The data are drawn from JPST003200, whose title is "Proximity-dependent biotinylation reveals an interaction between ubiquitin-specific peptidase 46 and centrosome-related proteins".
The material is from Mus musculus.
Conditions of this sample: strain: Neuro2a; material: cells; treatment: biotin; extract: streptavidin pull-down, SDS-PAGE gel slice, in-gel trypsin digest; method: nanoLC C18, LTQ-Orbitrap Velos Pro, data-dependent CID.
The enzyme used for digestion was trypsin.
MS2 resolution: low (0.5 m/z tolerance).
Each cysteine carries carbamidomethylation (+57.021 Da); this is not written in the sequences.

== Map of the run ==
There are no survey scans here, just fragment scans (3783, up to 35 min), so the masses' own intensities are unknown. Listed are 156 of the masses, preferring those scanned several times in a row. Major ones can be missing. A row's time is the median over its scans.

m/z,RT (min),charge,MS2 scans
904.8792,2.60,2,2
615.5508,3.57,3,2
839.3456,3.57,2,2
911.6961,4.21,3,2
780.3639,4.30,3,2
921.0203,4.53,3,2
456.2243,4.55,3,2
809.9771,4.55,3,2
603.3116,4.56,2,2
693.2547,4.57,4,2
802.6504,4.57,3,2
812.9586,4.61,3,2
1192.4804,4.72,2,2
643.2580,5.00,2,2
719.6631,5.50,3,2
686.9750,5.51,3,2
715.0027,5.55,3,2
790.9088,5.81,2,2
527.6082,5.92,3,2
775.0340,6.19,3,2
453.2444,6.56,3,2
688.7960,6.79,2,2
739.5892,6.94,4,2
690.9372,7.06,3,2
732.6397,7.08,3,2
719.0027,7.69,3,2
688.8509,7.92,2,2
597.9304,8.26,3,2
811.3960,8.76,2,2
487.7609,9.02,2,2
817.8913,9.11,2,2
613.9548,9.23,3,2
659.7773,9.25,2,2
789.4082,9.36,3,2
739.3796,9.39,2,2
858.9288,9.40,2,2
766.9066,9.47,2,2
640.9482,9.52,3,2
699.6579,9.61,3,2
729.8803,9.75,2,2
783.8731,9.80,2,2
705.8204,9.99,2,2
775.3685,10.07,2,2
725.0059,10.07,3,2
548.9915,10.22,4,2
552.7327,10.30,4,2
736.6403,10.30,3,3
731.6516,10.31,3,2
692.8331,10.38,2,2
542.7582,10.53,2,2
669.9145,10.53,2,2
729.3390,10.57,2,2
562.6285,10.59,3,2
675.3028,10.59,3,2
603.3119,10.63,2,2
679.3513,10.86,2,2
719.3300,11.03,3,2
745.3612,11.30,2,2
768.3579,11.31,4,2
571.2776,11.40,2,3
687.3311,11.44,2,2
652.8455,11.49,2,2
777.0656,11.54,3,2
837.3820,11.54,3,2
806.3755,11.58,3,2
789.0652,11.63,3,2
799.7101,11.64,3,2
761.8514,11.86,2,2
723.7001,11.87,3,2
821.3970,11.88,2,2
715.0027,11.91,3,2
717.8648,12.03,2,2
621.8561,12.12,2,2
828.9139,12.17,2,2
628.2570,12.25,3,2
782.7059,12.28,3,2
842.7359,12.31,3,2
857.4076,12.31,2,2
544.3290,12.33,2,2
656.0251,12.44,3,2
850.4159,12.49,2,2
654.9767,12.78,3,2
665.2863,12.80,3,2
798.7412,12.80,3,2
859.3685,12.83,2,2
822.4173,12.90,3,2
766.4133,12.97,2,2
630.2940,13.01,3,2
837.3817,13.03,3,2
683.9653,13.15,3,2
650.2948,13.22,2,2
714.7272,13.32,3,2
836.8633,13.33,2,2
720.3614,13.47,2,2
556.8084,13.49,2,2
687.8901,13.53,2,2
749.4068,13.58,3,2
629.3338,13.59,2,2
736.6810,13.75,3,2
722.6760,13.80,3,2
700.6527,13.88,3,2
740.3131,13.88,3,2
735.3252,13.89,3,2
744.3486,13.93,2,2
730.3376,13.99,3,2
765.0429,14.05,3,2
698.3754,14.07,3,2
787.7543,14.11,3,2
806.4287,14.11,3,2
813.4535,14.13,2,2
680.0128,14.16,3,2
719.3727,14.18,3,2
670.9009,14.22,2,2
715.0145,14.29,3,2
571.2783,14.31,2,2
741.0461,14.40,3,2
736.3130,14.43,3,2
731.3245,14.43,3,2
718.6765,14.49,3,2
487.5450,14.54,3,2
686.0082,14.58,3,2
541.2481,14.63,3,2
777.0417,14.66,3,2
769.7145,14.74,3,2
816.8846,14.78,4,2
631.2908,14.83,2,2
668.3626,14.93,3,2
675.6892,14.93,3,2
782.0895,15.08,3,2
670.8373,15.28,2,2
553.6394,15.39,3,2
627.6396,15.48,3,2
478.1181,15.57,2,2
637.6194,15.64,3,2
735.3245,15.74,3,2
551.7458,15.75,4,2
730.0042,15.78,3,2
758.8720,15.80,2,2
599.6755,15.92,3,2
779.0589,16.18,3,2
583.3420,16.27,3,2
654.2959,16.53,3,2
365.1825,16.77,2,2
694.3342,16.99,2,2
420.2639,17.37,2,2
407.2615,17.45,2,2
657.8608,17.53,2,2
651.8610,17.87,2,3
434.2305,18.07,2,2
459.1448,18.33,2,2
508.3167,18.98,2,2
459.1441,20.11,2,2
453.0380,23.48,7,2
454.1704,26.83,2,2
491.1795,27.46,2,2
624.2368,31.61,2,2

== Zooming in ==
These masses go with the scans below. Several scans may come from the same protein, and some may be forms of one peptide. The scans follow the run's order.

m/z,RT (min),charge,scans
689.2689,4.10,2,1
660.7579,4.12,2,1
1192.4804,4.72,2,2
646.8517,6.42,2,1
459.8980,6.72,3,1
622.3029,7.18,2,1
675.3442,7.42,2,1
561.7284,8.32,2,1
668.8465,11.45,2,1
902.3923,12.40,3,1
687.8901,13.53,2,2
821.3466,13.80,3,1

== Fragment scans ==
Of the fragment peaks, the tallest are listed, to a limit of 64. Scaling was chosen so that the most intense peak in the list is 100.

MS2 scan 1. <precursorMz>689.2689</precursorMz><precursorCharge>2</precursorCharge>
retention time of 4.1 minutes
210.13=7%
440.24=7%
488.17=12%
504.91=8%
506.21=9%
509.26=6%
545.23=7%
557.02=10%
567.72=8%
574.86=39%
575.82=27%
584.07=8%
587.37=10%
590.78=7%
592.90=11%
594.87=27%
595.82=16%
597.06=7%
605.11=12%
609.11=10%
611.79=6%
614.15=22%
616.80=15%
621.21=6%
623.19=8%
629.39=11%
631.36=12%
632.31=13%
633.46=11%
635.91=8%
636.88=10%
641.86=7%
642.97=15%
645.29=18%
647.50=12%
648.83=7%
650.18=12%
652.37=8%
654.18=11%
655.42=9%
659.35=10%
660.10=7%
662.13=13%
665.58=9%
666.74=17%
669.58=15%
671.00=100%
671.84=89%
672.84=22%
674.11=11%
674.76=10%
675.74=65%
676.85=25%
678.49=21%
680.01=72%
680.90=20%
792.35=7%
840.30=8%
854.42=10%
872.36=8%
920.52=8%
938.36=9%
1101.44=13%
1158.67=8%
Candidates, best first:
1. GGGGGGYGSGGSSYGSGG: fairly confident, 90%
Assigned peaks:
210.13=7% [?]
440.24=7% [y5]
488.17=12% [b7-H2O]
504.91=8% [?]
506.21=9% [b7]
509.26=6% [y6-H2O]
545.23=7% [b8-H2O]
557.02=10% [?]
567.72=8% [?]
574.86=39% [?]
575.82=27% [?]
584.07=8% [?]
587.37=10% [?]
590.78=7% [?]
592.90=11% [?]
594.87=27% [?]
595.82=16% [?]
597.06=7% [?]
605.11=12% [?]
609.11=10% [?]
611.79=6% [?]
614.15=22% [y7]
616.80=15% [?]
621.21=6% [?]
623.19=8% [?]
629.39=11% [?]
631.36=12% [?]
632.31=13% [b9-H2O]
633.46=11% [?]
635.91=8% [?]
636.88=10% [?]
641.86=7% [?]
642.97=15% [?]
645.29=18% [?]
647.50=12% [?]
648.83=7% [?]
650.18=12% [b9]
652.37=8% [?]
654.18=11% [?]
655.42=9% [?]
659.35=10% [?]
660.10=7% [?]
662.13=13% [?]
665.58=9% [?]
666.74=17% [?]
669.58=15% [?]
671.00=100% [y8]
671.84=89% [?]
672.84=22% [?]
674.11=11% [?]
674.76=10% [?]
675.74=65% [?]
676.85=25% [?]
678.49=21% [?]
680.01=72% [parent-H2O²⁺]
680.90=20% [?]
792.35=7% [?]
840.30=8% [?]
854.42=10% [?]
872.36=8% [y11]
920.52=8% [?]
938.36=9% [b13]
1101.44=13% [b14]
1158.67=8% [?]

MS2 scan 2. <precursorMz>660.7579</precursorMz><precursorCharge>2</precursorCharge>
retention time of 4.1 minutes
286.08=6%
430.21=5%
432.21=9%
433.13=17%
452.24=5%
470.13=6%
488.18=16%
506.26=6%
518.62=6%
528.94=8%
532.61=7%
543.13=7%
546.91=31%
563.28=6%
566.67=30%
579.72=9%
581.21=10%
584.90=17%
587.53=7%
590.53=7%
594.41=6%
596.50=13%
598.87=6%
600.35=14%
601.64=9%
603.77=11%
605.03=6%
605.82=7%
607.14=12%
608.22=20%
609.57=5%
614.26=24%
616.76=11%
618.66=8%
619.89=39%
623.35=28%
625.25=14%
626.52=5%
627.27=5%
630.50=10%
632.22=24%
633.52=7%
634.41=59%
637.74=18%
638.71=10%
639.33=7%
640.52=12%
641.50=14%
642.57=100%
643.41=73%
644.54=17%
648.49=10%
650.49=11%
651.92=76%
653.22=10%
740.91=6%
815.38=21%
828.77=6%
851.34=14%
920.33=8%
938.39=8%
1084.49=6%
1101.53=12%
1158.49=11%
Against scan 1, the neutral mass is about 57.02 Da lighter. Recurring here: scan 1's b7, b9, b13 and b14. Moved by the same mass: scan 1's y8 to 614.26 (y7 here), y11 to 815.38 (y10 here).
Candidates, best first:
1. GGGGGGYGSGGSSYGSG: confident, 99%
Assigned peaks:
286.08=6% [b5]
430.21=5% [?]
432.21=9% [?]
433.13=17% [?]
452.24=5% [y5-H2O]
470.13=6% [y5]
488.18=16% [b7-H2O]
506.26=6% [b7]
518.62=6% [?]
528.94=8% [?]
532.61=7% [?]
543.13=7% [?]
546.91=31% [?]
563.28=6% [b8]
566.67=30% [?]
579.72=9% [?]
581.21=10% [?]
584.90=17% [?]
587.53=7% [?]
590.53=7% [?]
594.41=6% [?]
596.50=13% [?]
598.87=6% [?]
600.35=14% [?]
601.64=9% [?]
603.77=11% [?]
605.03=6% [?]
605.82=7% [?]
607.14=12% [?]
608.22=20% [?]
609.57=5% [?]
614.26=24% [y7]
616.76=11% [?]
618.66=8% [?]
619.89=39% [?]
623.35=28% [?]
625.25=14% [?]
626.52=5% [?]
627.27=5% [?]
630.50=10% [?]
632.22=24% [b9-H2O]
633.52=7% [?]
634.41=59% [?]
637.74=18% [?]
638.71=10% [?]
639.33=7% [?]
640.52=12% [?]
641.50=14% [?]
642.57=100% [?]
643.41=73% [?]
644.54=17% [?]
648.49=10% [?]
650.49=11% [b9]
651.92=76% [parent-H2O²⁺]
653.22=10% [y8-H2O]
740.91=6% [?]
815.38=21% [y10]
828.77=6% [?]
851.34=14% [b12]
920.33=8% [b13-H2O]
938.39=8% [b13]
1084.49=6% [?]
1101.53=12% [b14]
1158.49=11% [b15]

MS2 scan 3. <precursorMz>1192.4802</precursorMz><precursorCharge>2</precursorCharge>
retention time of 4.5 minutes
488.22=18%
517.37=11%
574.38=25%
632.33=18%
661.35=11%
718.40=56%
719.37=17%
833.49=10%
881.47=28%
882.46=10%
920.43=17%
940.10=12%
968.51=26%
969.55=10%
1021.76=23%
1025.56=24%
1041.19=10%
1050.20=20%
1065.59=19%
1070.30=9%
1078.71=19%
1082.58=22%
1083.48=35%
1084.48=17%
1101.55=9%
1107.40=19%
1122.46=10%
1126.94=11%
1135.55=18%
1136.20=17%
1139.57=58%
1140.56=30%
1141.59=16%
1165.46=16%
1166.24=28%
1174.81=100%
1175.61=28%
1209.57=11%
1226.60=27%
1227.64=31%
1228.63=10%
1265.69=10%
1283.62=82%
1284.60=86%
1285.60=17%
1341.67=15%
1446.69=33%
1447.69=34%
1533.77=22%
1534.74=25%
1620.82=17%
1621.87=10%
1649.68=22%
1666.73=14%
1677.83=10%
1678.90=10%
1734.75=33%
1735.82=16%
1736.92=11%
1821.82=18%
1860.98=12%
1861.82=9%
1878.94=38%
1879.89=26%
Compared with scan 1, this peptide measures about 1006.42 Da heavier. Recurring here: that scan's b14. Shifted by that mass: that scan's y5 to 1446.69 (y18 here), y7 to 1620.82 (y20 here), y8 to 1677.83 (y21 here), y11 to 1878.94 (y24 here).
Candidates, best first:
1. GGGGGGYGSGGSSYGSGGGSYGSGGGGGGGR: confident, 99%
Assigned peaks:
488.22=18% [b7-H2O]
517.37=11% [y7]
574.38=25% [y8]
632.33=18% [b9-H2O]
661.35=11% [y9]
718.40=56% [y10]
719.37=17% [y10 isotope]
833.49=10% [b12-H2O]
881.47=28% [y11]
882.46=10% [y11 isotope]
920.43=17% [b13-H2O]
940.10=12% [y24²⁺]
968.51=26% [y12]
969.55=10% [y12 isotope]
1021.76=23% [y25²⁺]
1025.56=24% [y13]
1041.19=10% [y26-H2O²⁺]
1050.20=20% [y26²⁺]
1065.59=19% [y14-NH3]
1070.30=9% [?]
1078.71=19% [y27²⁺]
1082.58=22% [y14]
1083.48=35% [b14-H2O]
1084.48=17% [b14-H2O isotope]
1101.55=9% [b14]
1107.40=19% [?]
1122.46=10% [?]
1126.94=11% [?]
1135.55=18% [y29²⁺]
1136.20=17% [?]
1139.57=58% [y15]
1140.56=30% [y15 isotope]
1141.59=16% [?]
1165.46=16% [?]
1166.24=28% [?]
1174.81=100% [?]
1175.61=28% [?]
1209.57=11% [y16-NH3]
1226.60=27% [y16]
1227.64=31% [b16-H2O]
1228.63=10% [b16-H2O isotope]
1265.69=10% [?]
1283.62=82% [y17]
1284.60=86% [b17-H2O]
1285.60=17% [b17-H2O isotope]
1341.67=15% [b18-H2O]
1446.69=33% [y18]
1447.69=34% [y18 isotope]
1533.77=22% [y19]
1534.74=25% [y19 isotope]
1620.82=17% [y20]
1621.87=10% [y20 isotope]
1649.68=22% [?]
1666.73=14% [b21]
1677.83=10% [y21]
1678.90=10% [y21 isotope]
1734.75=33% [y22]
1735.82=16% [y22 isotope]
1736.92=11% [?]
1821.82=18% [y23]
1860.98=12% [?]
1861.82=9% [?]
1878.94=38% [y24]
1879.89=26% [y24 isotope]

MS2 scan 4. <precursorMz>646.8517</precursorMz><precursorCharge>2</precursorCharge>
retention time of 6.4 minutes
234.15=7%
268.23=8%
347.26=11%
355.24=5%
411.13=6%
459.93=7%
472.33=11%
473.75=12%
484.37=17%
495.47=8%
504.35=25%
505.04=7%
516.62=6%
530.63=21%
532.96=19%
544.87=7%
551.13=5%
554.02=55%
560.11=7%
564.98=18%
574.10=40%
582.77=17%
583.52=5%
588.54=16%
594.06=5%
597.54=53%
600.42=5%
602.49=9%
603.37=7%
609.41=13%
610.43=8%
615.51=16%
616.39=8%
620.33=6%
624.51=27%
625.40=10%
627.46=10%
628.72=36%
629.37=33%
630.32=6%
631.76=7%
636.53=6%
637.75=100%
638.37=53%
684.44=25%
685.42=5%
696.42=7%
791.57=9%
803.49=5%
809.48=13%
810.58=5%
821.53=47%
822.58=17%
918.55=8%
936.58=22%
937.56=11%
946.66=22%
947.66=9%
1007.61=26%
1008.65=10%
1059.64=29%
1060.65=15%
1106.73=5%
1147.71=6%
Candidates, best first:
1. VSVADHSLHLSK: confident, 99%
Assigned peaks:
234.15=7% [y2]
268.23=8% [b3-H2O]
347.26=11% [y3]
355.24=5% [?]
411.13=6% [?]
459.93=7% [y8-H2O²⁺]
472.33=11% [b5]
473.75=12% [?]
484.37=17% [y4]
495.47=8% [y9-H2O²⁺]
504.35=25% [y9²⁺]
505.04=7% [?]
516.62=6% [?]
530.63=21% [?]
532.96=19% [?]
544.87=7% [y10-H2O²⁺]
551.13=5% [?]
554.02=55% [y10²⁺]
560.11=7% [?]
564.98=18% [?]
574.10=40% [b11²⁺]
582.77=17% [?]
583.52=5% [?]
588.54=16% [y11-H2O²⁺]
594.06=5% [?]
597.54=53% [y5 or y11²⁺]
600.42=5% [?]
602.49=9% [?]
603.37=7% [?]
609.41=13% [b6]
610.43=8% [?]
615.51=16% [?]
616.39=8% [?]
620.33=6% [?]
624.51=27% [?]
625.40=10% [?]
627.46=10% [?]
628.72=36% [?]
629.37=33% [?]
630.32=6% [?]
631.76=7% [?]
636.53=6% [?]
637.75=100% [parent-H2O²⁺]
638.37=53% [?]
684.44=25% [y6]
685.42=5% [y6 isotope]
696.42=7% [b7]
791.57=9% [b8-H2O]
803.49=5% [y7-H2O]
809.48=13% [b8]
810.58=5% [b8 isotope]
821.53=47% [y7]
822.58=17% [y7 isotope]
918.55=8% [?]
936.58=22% [y8]
937.56=11% [y8 isotope]
946.66=22% [b9]
947.66=9% [b9 isotope]
1007.61=26% [y9]
1008.65=10% [y9 isotope]
1059.64=29% [b10]
1060.65=15% [b10 isotope]
1106.73=5% [y10]
1147.71=6% [?]

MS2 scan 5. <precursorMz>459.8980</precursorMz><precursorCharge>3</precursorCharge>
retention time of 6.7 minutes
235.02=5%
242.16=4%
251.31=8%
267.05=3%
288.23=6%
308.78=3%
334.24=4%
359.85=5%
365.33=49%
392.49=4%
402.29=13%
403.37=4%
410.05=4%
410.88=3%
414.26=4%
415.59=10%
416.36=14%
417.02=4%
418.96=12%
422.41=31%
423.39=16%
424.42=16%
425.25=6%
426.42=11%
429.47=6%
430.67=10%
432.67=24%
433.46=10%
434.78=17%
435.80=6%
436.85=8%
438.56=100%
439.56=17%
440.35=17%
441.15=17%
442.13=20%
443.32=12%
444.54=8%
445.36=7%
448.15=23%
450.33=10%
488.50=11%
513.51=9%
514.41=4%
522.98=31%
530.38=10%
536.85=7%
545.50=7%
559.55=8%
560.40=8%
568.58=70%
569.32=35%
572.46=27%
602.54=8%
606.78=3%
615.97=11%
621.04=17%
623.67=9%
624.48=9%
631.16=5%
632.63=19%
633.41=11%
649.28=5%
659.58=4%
Candidates, best first: no reliable match

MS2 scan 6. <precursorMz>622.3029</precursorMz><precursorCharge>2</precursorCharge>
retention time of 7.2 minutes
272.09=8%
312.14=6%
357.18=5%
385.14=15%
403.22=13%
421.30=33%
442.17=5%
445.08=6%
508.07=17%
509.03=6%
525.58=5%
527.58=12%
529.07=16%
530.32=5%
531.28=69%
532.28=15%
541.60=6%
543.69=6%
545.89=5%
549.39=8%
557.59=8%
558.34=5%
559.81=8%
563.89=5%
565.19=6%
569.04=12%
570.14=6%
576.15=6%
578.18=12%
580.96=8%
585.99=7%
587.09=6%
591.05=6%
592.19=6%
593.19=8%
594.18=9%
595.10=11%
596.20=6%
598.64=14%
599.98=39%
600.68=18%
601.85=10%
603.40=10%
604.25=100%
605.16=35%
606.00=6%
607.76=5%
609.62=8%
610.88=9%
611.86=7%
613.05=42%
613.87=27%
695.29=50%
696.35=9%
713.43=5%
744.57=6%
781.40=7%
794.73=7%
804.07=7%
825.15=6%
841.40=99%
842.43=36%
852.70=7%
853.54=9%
Candidates, best first:
1. ECIPNVPADTK: confident, 98%
Assigned peaks:
272.09=8% [b2-H2O]
312.14=6% [?]
357.18=5% [?]
385.14=15% [b3-H2O]
403.22=13% [b3]
421.30=33% [y8²⁺]
442.17=5% [?]
445.08=6% [?]
508.07=17% [?]
509.03=6% [?]
525.58=5% [?]
527.58=12% [?]
529.07=16% [?]
530.32=5% [?]
531.28=69% [y5]
532.28=15% [y5 isotope]
541.60=6% [?]
543.69=6% [?]
545.89=5% [?]
549.39=8% [?]
557.59=8% [?]
558.34=5% [?]
559.81=8% [?]
563.89=5% [?]
565.19=6% [?]
569.04=12% [?]
570.14=6% [?]
576.15=6% [?]
578.18=12% [?]
580.96=8% [?]
585.99=7% [?]
587.09=6% [?]
591.05=6% [?]
592.19=6% [?]
593.19=8% [?]
594.18=9% [?]
595.10=11% [?]
596.20=6% [?]
598.64=14% [?]
599.98=39% [?]
600.68=18% [?]
601.85=10% [?]
603.40=10% [?]
604.25=100% [?]
605.16=35% [?]
606.00=6% [?]
607.76=5% [?]
609.62=8% [?]
610.88=9% [?]
611.86=7% [?]
613.05=42% [parent-H2O²⁺]
613.87=27% [?]
695.29=50% [b6-H2O]
696.35=9% [b6-H2O isotope]
713.43=5% [b6]
744.57=6% [?]
781.40=7% [?]
794.73=7% [?]
804.07=7% [?]
825.15=6% [?]
841.40=99% [y8]
842.43=36% [y8 isotope]
852.70=7% [?]
853.54=9% [?]

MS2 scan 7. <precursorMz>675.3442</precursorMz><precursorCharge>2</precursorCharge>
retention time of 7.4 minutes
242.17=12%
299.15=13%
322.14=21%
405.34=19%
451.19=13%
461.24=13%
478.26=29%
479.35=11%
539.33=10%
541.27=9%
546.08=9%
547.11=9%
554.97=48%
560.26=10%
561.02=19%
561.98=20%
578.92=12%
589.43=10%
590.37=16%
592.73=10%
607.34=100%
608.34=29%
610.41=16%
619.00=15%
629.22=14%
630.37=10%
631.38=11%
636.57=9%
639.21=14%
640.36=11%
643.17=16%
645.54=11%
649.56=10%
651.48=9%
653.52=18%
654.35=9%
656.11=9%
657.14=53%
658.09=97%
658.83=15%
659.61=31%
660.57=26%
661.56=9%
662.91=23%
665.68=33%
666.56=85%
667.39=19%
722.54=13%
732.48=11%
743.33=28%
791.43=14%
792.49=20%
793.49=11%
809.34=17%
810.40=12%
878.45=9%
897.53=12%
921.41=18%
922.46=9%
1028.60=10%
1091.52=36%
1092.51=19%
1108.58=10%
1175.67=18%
Candidates, best first:
1. LQGLESDERFR: confident, 99%
Assigned peaks:
242.17=12% [b2]
299.15=13% [b3]
322.14=21% [y2]
405.34=19% [y6²⁺]
451.19=13% [?]
461.24=13% [y3-NH3]
478.26=29% [y3]
479.35=11% [y3 isotope]
539.33=10% [?]
541.27=9% [b5]
546.08=9% [?]
547.11=9% [?]
554.97=48% [y9²⁺]
560.26=10% [?]
561.02=19% [?]
561.98=20% [?]
578.92=12% [?]
589.43=10% [?]
590.37=16% [?]
592.73=10% [?]
607.34=100% [y4]
608.34=29% [y4 isotope]
610.41=16% [?]
619.00=15% [y10²⁺]
629.22=14% [?]
630.37=10% [?]
631.38=11% [?]
636.57=9% [?]
639.21=14% [?]
640.36=11% [?]
643.17=16% [?]
645.54=11% [?]
649.56=10% [?]
651.48=9% [?]
653.52=18% [?]
654.35=9% [?]
656.11=9% [?]
657.14=53% [?]
658.09=97% [?]
658.83=15% [?]
659.61=31% [?]
660.57=26% [?]
661.56=9% [?]
662.91=23% [?]
665.68=33% [?]
666.56=85% [parent-H2O²⁺]
667.39=19% [?]
722.54=13% [?]
732.48=11% [?]
743.33=28% [b7]
791.43=14% [?]
792.49=20% [?]
793.49=11% [?]
809.34=17% [y6]
810.40=12% [?]
878.45=9% [?]
897.53=12% [?]
921.41=18% [y7-NH3]
922.46=9% [y7-NH3 isotope]
1028.60=10% [b9]
1091.52=36% [y9-NH3]
1092.51=19% [y9-NH3 isotope]
1108.58=10% [y9]
1175.67=18% [b10]

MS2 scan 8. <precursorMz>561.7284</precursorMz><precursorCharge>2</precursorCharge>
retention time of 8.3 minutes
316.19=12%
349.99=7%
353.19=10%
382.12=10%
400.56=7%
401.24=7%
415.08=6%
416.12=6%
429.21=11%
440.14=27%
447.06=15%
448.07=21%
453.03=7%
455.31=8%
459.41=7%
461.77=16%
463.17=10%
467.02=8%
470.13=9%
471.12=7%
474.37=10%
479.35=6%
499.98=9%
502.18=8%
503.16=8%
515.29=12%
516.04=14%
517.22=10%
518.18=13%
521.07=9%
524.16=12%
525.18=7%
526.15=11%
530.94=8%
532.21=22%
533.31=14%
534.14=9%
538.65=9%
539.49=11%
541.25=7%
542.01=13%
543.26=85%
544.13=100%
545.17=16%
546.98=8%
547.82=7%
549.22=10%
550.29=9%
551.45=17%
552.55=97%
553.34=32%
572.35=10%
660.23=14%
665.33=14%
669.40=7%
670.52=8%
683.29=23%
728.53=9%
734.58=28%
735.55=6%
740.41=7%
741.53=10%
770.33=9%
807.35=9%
Candidates, best first:
1. GGGGSFGYSYGGG: leaning, 65%
Assigned peaks:
316.19=12% [b5]
349.99=7% [?]
353.19=10% [y4]
382.12=10% [?]
400.56=7% [?]
401.24=7% [?]
415.08=6% [?]
416.12=6% [?]
429.21=11% [?]
440.14=27% [y5]
447.06=15% [?]
448.07=21% [?]
453.03=7% [?]
455.31=8% [?]
459.41=7% [?]
461.77=16% [?]
463.17=10% [b6]
467.02=8% [?]
470.13=9% [?]
471.12=7% [?]
474.37=10% [?]
479.35=6% [?]
499.98=9% [?]
502.18=8% [b7-H2O]
503.16=8% [?]
515.29=12% [?]
516.04=14% [?]
517.22=10% [?]
518.18=13% [?]
521.07=9% [?]
524.16=12% [?]
525.18=7% [?]
526.15=11% [?]
530.94=8% [?]
532.21=22% [?]
533.31=14% [?]
534.14=9% [?]
538.65=9% [?]
539.49=11% [?]
541.25=7% [?]
542.01=13% [?]
543.26=85% [?]
544.13=100% [?]
545.17=16% [?]
546.98=8% [?]
547.82=7% [?]
549.22=10% [?]
550.29=9% [?]
551.45=17% [?]
552.55=97% [parent-H2O²⁺]
553.34=32% [?]
572.35=10% [?]
660.23=14% [y7]
665.33=14% [b8-H2O]
669.40=7% [?]
670.52=8% [?]
683.29=23% [b8]
728.53=9% [?]
734.58=28% [?]
735.55=6% [?]
740.41=7% [?]
741.53=10% [?]
770.33=9% [b9]
807.35=9% [y8]

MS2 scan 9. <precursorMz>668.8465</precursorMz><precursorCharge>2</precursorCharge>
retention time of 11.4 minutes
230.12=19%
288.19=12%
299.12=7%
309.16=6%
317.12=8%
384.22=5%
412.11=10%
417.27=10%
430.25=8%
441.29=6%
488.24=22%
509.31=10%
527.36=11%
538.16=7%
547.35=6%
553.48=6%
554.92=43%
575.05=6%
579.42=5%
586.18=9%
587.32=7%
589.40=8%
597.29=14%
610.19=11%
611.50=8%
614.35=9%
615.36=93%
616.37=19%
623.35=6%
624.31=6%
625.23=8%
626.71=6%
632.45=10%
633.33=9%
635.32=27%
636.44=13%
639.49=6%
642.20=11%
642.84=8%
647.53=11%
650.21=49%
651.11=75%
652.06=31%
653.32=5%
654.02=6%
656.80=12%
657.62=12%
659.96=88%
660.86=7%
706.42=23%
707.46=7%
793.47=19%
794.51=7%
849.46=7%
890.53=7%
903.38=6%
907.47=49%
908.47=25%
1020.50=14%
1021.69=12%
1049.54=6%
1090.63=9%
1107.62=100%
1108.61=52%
Candidates, best first:
1. TQSINSAFAELR: confident, 99%
Assigned peaks:
230.12=19% [b2]
288.19=12% [y2]
299.12=7% [b3-H2O]
309.16=6% [?]
317.12=8% [b3]
384.22=5% [?]
412.11=10% [b4-H2O]
417.27=10% [y3]
430.25=8% [b4]
441.29=6% [?]
488.24=22% [y4]
509.31=10% [?]
527.36=11% [b5-NH3]
538.16=7% [?]
547.35=6% [?]
553.48=6% [?]
554.92=43% [?]
575.05=6% [?]
579.42=5% [?]
586.18=9% [?]
587.32=7% [?]
589.40=8% [?]
597.29=14% [?]
610.19=11% [?]
611.50=8% [?]
614.35=9% [b6-NH3]
615.36=93% [?]
616.37=19% [?]
623.35=6% [?]
624.31=6% [?]
625.23=8% [?]
626.71=6% [?]
632.45=10% [?]
633.33=9% [?]
635.32=27% [y5]
636.44=13% [y5 isotope]
639.49=6% [?]
642.20=11% [?]
642.84=8% [?]
647.53=11% [?]
650.21=49% [?]
651.11=75% [?]
652.06=31% [?]
653.32=5% [?]
654.02=6% [?]
656.80=12% [?]
657.62=12% [?]
659.96=88% [parent-H2O²⁺]
660.86=7% [?]
706.42=23% [y6]
707.46=7% [y6 isotope]
793.47=19% [y7]
794.51=7% [y7 isotope]
849.46=7% [b8]
890.53=7% [y8-NH3]
903.38=6% [b9-NH3]
907.47=49% [y8]
908.47=25% [y8 isotope]
1020.50=14% [y9]
1021.69=12% [?]
1049.54=6% [b10]
1090.63=9% [y10-NH3]
1107.62=100% [y10]
1108.61=52% [y10 isotope]

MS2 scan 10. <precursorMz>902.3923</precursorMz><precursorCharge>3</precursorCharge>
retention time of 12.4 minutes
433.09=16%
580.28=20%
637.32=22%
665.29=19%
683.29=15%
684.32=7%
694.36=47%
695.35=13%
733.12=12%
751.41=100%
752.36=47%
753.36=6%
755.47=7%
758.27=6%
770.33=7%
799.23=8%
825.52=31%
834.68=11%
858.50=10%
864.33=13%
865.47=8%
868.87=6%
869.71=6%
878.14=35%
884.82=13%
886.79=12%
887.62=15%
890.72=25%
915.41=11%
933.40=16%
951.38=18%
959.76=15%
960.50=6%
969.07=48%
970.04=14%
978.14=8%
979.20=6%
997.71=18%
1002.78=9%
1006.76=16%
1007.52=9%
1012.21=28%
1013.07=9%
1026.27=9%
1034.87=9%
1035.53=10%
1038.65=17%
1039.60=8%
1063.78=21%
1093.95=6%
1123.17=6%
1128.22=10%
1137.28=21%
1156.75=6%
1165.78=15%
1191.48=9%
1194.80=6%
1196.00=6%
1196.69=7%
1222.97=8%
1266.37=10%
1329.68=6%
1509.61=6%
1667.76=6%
Candidates, best first:
1. GGGGSFGYSYGGGSGGGFSASSLGGGFGGGSR: confident, 99%
Assigned peaks:
433.09=16% [y5 or y10²⁺]
580.28=20% [y6]
637.32=22% [y7]
665.29=19% [b8-H2O]
683.29=15% [b8]
684.32=7% [b8 isotope]
694.36=47% [y8]
695.35=13% [y8 isotope]
733.12=12% [?]
751.41=100% [y9]
752.36=47% [y9 isotope]
753.36=6% [?]
755.47=7% [b18²⁺]
758.27=6% [?]
770.33=7% [b9]
799.23=8% [?]
825.52=31% [b20-H2O²⁺]
834.68=11% [b20²⁺]
858.50=10% [y21²⁺]
864.33=13% [y10]
865.47=8% [y10 isotope]
868.87=6% [b21-H2O²⁺]
869.71=6% [?]
878.14=35% [b21²⁺]
884.82=13% [?]
886.79=12% [y22²⁺]
887.62=15% [?]
890.72=25% [?]
915.41=11% [b10-H2O]
933.40=16% [b10]
951.38=18% [y11]
959.76=15% [?]
960.50=6% [?]
969.07=48% [?]
970.04=14% [?]
978.14=8% [b23²⁺]
979.20=6% [?]
997.71=18% [b24-H2O²⁺]
1002.78=9% [?]
1006.76=16% [b24²⁺]
1007.52=9% [?]
1012.21=28% [y24²⁺]
1013.07=9% [?]
1026.27=9% [?]
1034.87=9% [b25²⁺]
1035.53=10% [?]
1038.65=17% [y12]
1039.60=8% [y12 isotope]
1063.78=21% [b26²⁺]
1093.95=6% [y25²⁺]
1123.17=6% [?]
1128.22=10% [b27-H2O²⁺]
1137.28=21% [b27²⁺]
1156.75=6% [b28-H2O²⁺]
1165.78=15% [b28²⁺]
1191.48=9% [b14]
1194.80=6% [?]
1196.00=6% [y27²⁺]
1196.69=7% [y14]
1222.97=8% [b30²⁺]
1266.37=10% [b31²⁺]
1329.68=6% [?]
1509.61=6% [b18]
1667.76=6% [b20]

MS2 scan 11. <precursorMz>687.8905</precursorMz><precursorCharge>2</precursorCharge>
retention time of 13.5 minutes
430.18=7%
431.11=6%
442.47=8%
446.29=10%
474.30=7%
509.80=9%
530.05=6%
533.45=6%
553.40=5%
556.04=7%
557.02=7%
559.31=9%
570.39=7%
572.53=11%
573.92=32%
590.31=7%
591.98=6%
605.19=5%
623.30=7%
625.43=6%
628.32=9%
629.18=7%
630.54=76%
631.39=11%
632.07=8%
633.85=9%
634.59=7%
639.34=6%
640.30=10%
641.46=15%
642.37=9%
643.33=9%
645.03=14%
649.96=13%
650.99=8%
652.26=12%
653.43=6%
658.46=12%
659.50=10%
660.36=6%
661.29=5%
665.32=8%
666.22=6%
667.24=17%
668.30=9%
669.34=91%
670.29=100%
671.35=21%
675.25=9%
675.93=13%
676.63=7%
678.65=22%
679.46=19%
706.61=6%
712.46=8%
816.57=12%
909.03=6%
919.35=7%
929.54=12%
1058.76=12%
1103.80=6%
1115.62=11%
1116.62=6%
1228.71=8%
Candidates, best first:
1. DRGQLVFLEGLK: confident, 99%
Assigned peaks:
430.18=7% [?]
431.11=6% [?]
442.47=8% [?]
446.29=10% [y4]
474.30=7% [?]
509.80=9% [?]
530.05=6% [?]
533.45=6% [?]
553.40=5% [b5-NH3]
556.04=7% [?]
557.02=7% [?]
559.31=9% [y5]
570.39=7% [b5]
572.53=11% [?]
573.92=32% [?]
590.31=7% [?]
591.98=6% [?]
605.19=5% [?]
623.30=7% [?]
625.43=6% [?]
628.32=9% [?]
629.18=7% [?]
630.54=76% [y11²⁺]
631.39=11% [?]
632.07=8% [?]
633.85=9% [?]
634.59=7% [?]
639.34=6% [?]
640.30=10% [?]
641.46=15% [?]
642.37=9% [?]
643.33=9% [?]
645.03=14% [?]
649.96=13% [?]
650.99=8% [?]
652.26=12% [?]
653.43=6% [?]
658.46=12% [?]
659.50=10% [?]
660.36=6% [?]
661.29=5% [?]
665.32=8% [?]
666.22=6% [?]
667.24=17% [?]
668.30=9% [?]
669.34=91% [b6]
670.29=100% [?]
671.35=21% [?]
675.25=9% [?]
675.93=13% [?]
676.63=7% [?]
678.65=22% [?]
679.46=19% [?]
706.61=6% [?]
712.46=8% [?]
816.57=12% [b7]
909.03=6% [?]
919.35=7% [?]
929.54=12% [b8]
1058.76=12% [?]
1103.80=6% [y10]
1115.62=11% [b10]
1116.62=6% [b10 isotope]
1228.71=8% [b11]

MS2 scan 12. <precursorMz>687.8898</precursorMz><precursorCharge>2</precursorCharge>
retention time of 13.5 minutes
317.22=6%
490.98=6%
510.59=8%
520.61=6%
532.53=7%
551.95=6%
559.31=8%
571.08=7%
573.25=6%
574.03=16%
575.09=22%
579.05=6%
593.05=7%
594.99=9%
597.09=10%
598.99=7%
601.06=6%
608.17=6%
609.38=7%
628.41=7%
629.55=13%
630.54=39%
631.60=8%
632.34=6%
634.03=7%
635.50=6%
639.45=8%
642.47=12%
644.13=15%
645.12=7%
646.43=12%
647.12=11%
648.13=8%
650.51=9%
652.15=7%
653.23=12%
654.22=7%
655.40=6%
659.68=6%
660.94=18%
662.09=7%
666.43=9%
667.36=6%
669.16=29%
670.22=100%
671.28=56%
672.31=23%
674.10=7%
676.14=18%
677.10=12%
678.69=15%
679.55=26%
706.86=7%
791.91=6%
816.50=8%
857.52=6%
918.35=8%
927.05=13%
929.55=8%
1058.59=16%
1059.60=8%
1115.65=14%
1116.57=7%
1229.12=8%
Same precursor as scan 11 and at about the same time. Shared peaks include that scan's b6, b7, b8, b10, y5 and y11²⁺.
Candidates, best first:
1. DRGQLVFLEGLK: confident, 99%
Assigned peaks:
317.22=6% [y3]
490.98=6% [?]
510.59=8% [?]
520.61=6% [?]
532.53=7% [?]
551.95=6% [?]
559.31=8% [y5]
571.08=7% [?]
573.25=6% [?]
574.03=16% [?]
575.09=22% [?]
579.05=6% [?]
593.05=7% [?]
594.99=9% [?]
597.09=10% [?]
598.99=7% [?]
601.06=6% [?]
608.17=6% [?]
609.38=7% [?]
628.41=7% [?]
629.55=13% [?]
630.54=39% [y11²⁺]
631.60=8% [?]
632.34=6% [?]
634.03=7% [?]
635.50=6% [?]
639.45=8% [?]
642.47=12% [?]
644.13=15% [?]
645.12=7% [?]
646.43=12% [?]
647.12=11% [?]
648.13=8% [?]
650.51=9% [?]
652.15=7% [?]
653.23=12% [?]
654.22=7% [?]
655.40=6% [?]
659.68=6% [?]
660.94=18% [?]
662.09=7% [?]
666.43=9% [?]
667.36=6% [?]
669.16=29% [b6]
670.22=100% [?]
671.28=56% [?]
672.31=23% [?]
674.10=7% [?]
676.14=18% [?]
677.10=12% [?]
678.69=15% [parent-H2O²⁺]
679.55=26% [?]
706.86=7% [?]
791.91=6% [?]
816.50=8% [b7]
857.52=6% [?]
918.35=8% [y8]
927.05=13% [?]
929.55=8% [b8]
1058.59=16% [b9]
1059.60=8% [b9 isotope]
1115.65=14% [b10]
1116.57=7% [b10 isotope]
1229.12=8% [?]

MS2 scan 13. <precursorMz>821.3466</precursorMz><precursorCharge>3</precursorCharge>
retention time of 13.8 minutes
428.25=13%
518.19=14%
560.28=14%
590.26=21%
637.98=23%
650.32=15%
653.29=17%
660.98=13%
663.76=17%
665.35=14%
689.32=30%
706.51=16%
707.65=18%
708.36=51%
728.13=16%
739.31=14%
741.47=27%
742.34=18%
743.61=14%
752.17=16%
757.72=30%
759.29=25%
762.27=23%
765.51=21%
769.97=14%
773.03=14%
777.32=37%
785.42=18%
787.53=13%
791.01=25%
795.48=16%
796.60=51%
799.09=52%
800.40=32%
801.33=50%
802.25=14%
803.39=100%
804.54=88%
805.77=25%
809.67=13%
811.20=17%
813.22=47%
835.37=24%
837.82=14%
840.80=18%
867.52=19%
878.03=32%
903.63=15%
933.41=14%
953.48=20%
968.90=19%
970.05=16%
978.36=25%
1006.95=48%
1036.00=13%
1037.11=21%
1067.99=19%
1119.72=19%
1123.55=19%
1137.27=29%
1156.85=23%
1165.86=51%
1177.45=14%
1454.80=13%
Relative to scan 10, this peptide measures about 243.14 Da lighter. Recurring here: that scan's b10, b21²⁺, b23²⁺, b27²⁺ and b28²⁺. Shifted by that mass: that scan's y11 to 708.36 (y9 here), y12 to 795.48 (y10 here), y14 to 953.48 (y12 here).
Candidates, best first:
1. GGGGSFGYSYGGGSGGGFSASSLGGGFGGG: tentative, 60%
Assigned peaks:
428.25=13% [?]
518.19=14% [?]
560.28=14% [?]
590.26=21% [?]
637.98=23% [?]
650.32=15% [?]
653.29=17% [b16²⁺]
660.98=13% [?]
663.76=17% [?]
665.35=14% [b8-H2O]
689.32=30% [?]
706.51=16% [?]
707.65=18% [?]
708.36=51% [y9]
728.13=16% [?]
739.31=14% [?]
741.47=27% [?]
742.34=18% [?]
743.61=14% [?]
752.17=16% [?]
757.72=30% [?]
759.29=25% [?]
762.27=23% [?]
765.51=21% [?]
769.97=14% [?]
773.03=14% [?]
777.32=37% [?]
785.42=18% [?]
787.53=13% [?]
791.01=25% [?]
795.48=16% [y10]
796.60=51% [?]
799.09=52% [b19²⁺]
800.40=32% [?]
801.33=50% [?]
802.25=14% [?]
803.39=100% [?]
804.54=88% [?]
805.77=25% [?]
809.67=13% [?]
811.20=17% [?]
813.22=47% [?]
835.37=24% [?]
837.82=14% [?]
840.80=18% [?]
867.52=19% [?]
878.03=32% [b21²⁺]
903.63=15% [?]
933.41=14% [b10]
953.48=20% [y12]
968.90=19% [b23-H2O²⁺]
970.05=16% [?]
978.36=25% [b23²⁺]
1006.95=48% [?]
1036.00=13% [?]
1037.11=21% [?]
1067.99=19% [?]
1119.72=19% [?]
1123.55=19% [?]
1137.27=29% [b27²⁺]
1156.85=23% [?]
1165.86=51% [b28²⁺]
1177.45=14% [?]
1454.80=13% [?]

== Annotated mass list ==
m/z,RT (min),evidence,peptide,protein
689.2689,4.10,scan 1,GGGGGGYGSGGSSYGSGG,"KRT1 of Homo sapiens (or a close relative), a contaminant"
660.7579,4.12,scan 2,GGGGGGYGSGGSSYGSG,"KRT1 of Homo sapiens (or a close relative), a contaminant"
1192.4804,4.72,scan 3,GGGGGGYGSGGSSYGSGGGSYGSGGGGGGGR,"KRT1 of Homo sapiens (or a close relative), a contaminant"
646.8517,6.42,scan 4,VSVADHSLHLSK,Prdx4
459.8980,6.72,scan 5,not assigned,-
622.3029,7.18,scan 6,ECIPNVPADTK,Hand2 (or a close relative)
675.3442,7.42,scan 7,LQGLESDERFR,Prdx4
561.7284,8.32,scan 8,GGGGSFGYSYGGG (uncertain),"KRT9 of Homo sapiens (or a close relative), a contaminant, if the peptide is right"
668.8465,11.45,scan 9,TQSINSAFAELR,Hand2
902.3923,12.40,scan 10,GGGGSFGYSYGGGSGGGFSASSLGGGFGGGSR,"KRT9 of Homo sapiens (or a close relative), a contaminant"
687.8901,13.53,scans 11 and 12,DRGQLVFLEGLK,Elp6
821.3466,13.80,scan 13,GGGGSFGYSYGGGSGGGFSASSLGGGFGGG (uncertain),"KRT9 of Homo sapiens (or a close relative), a contaminant, if the peptide is right"

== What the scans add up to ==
- Scans 1, 2 and 3: 3 peptides of Keratin, type II cytoskeletal 1 (KRT1, P04264, Homo sapiens), a common contaminant. These scans cover residues 519-549 of its 644 residues.
- Scans 4 and 7: 2 peptides of Peroxiredoxin-4 (Prdx4, O08807). These scans cover residues 38-48 and 70-81 of its 274 residues.
- Scans 6 and 9: 2 peptides of Heart- and neural crest derivatives-expressed protein 2 (Hand2, Q61039). These scans cover residues 112-134 of its 217 residues. 1 of the peptides could also come from a close relative.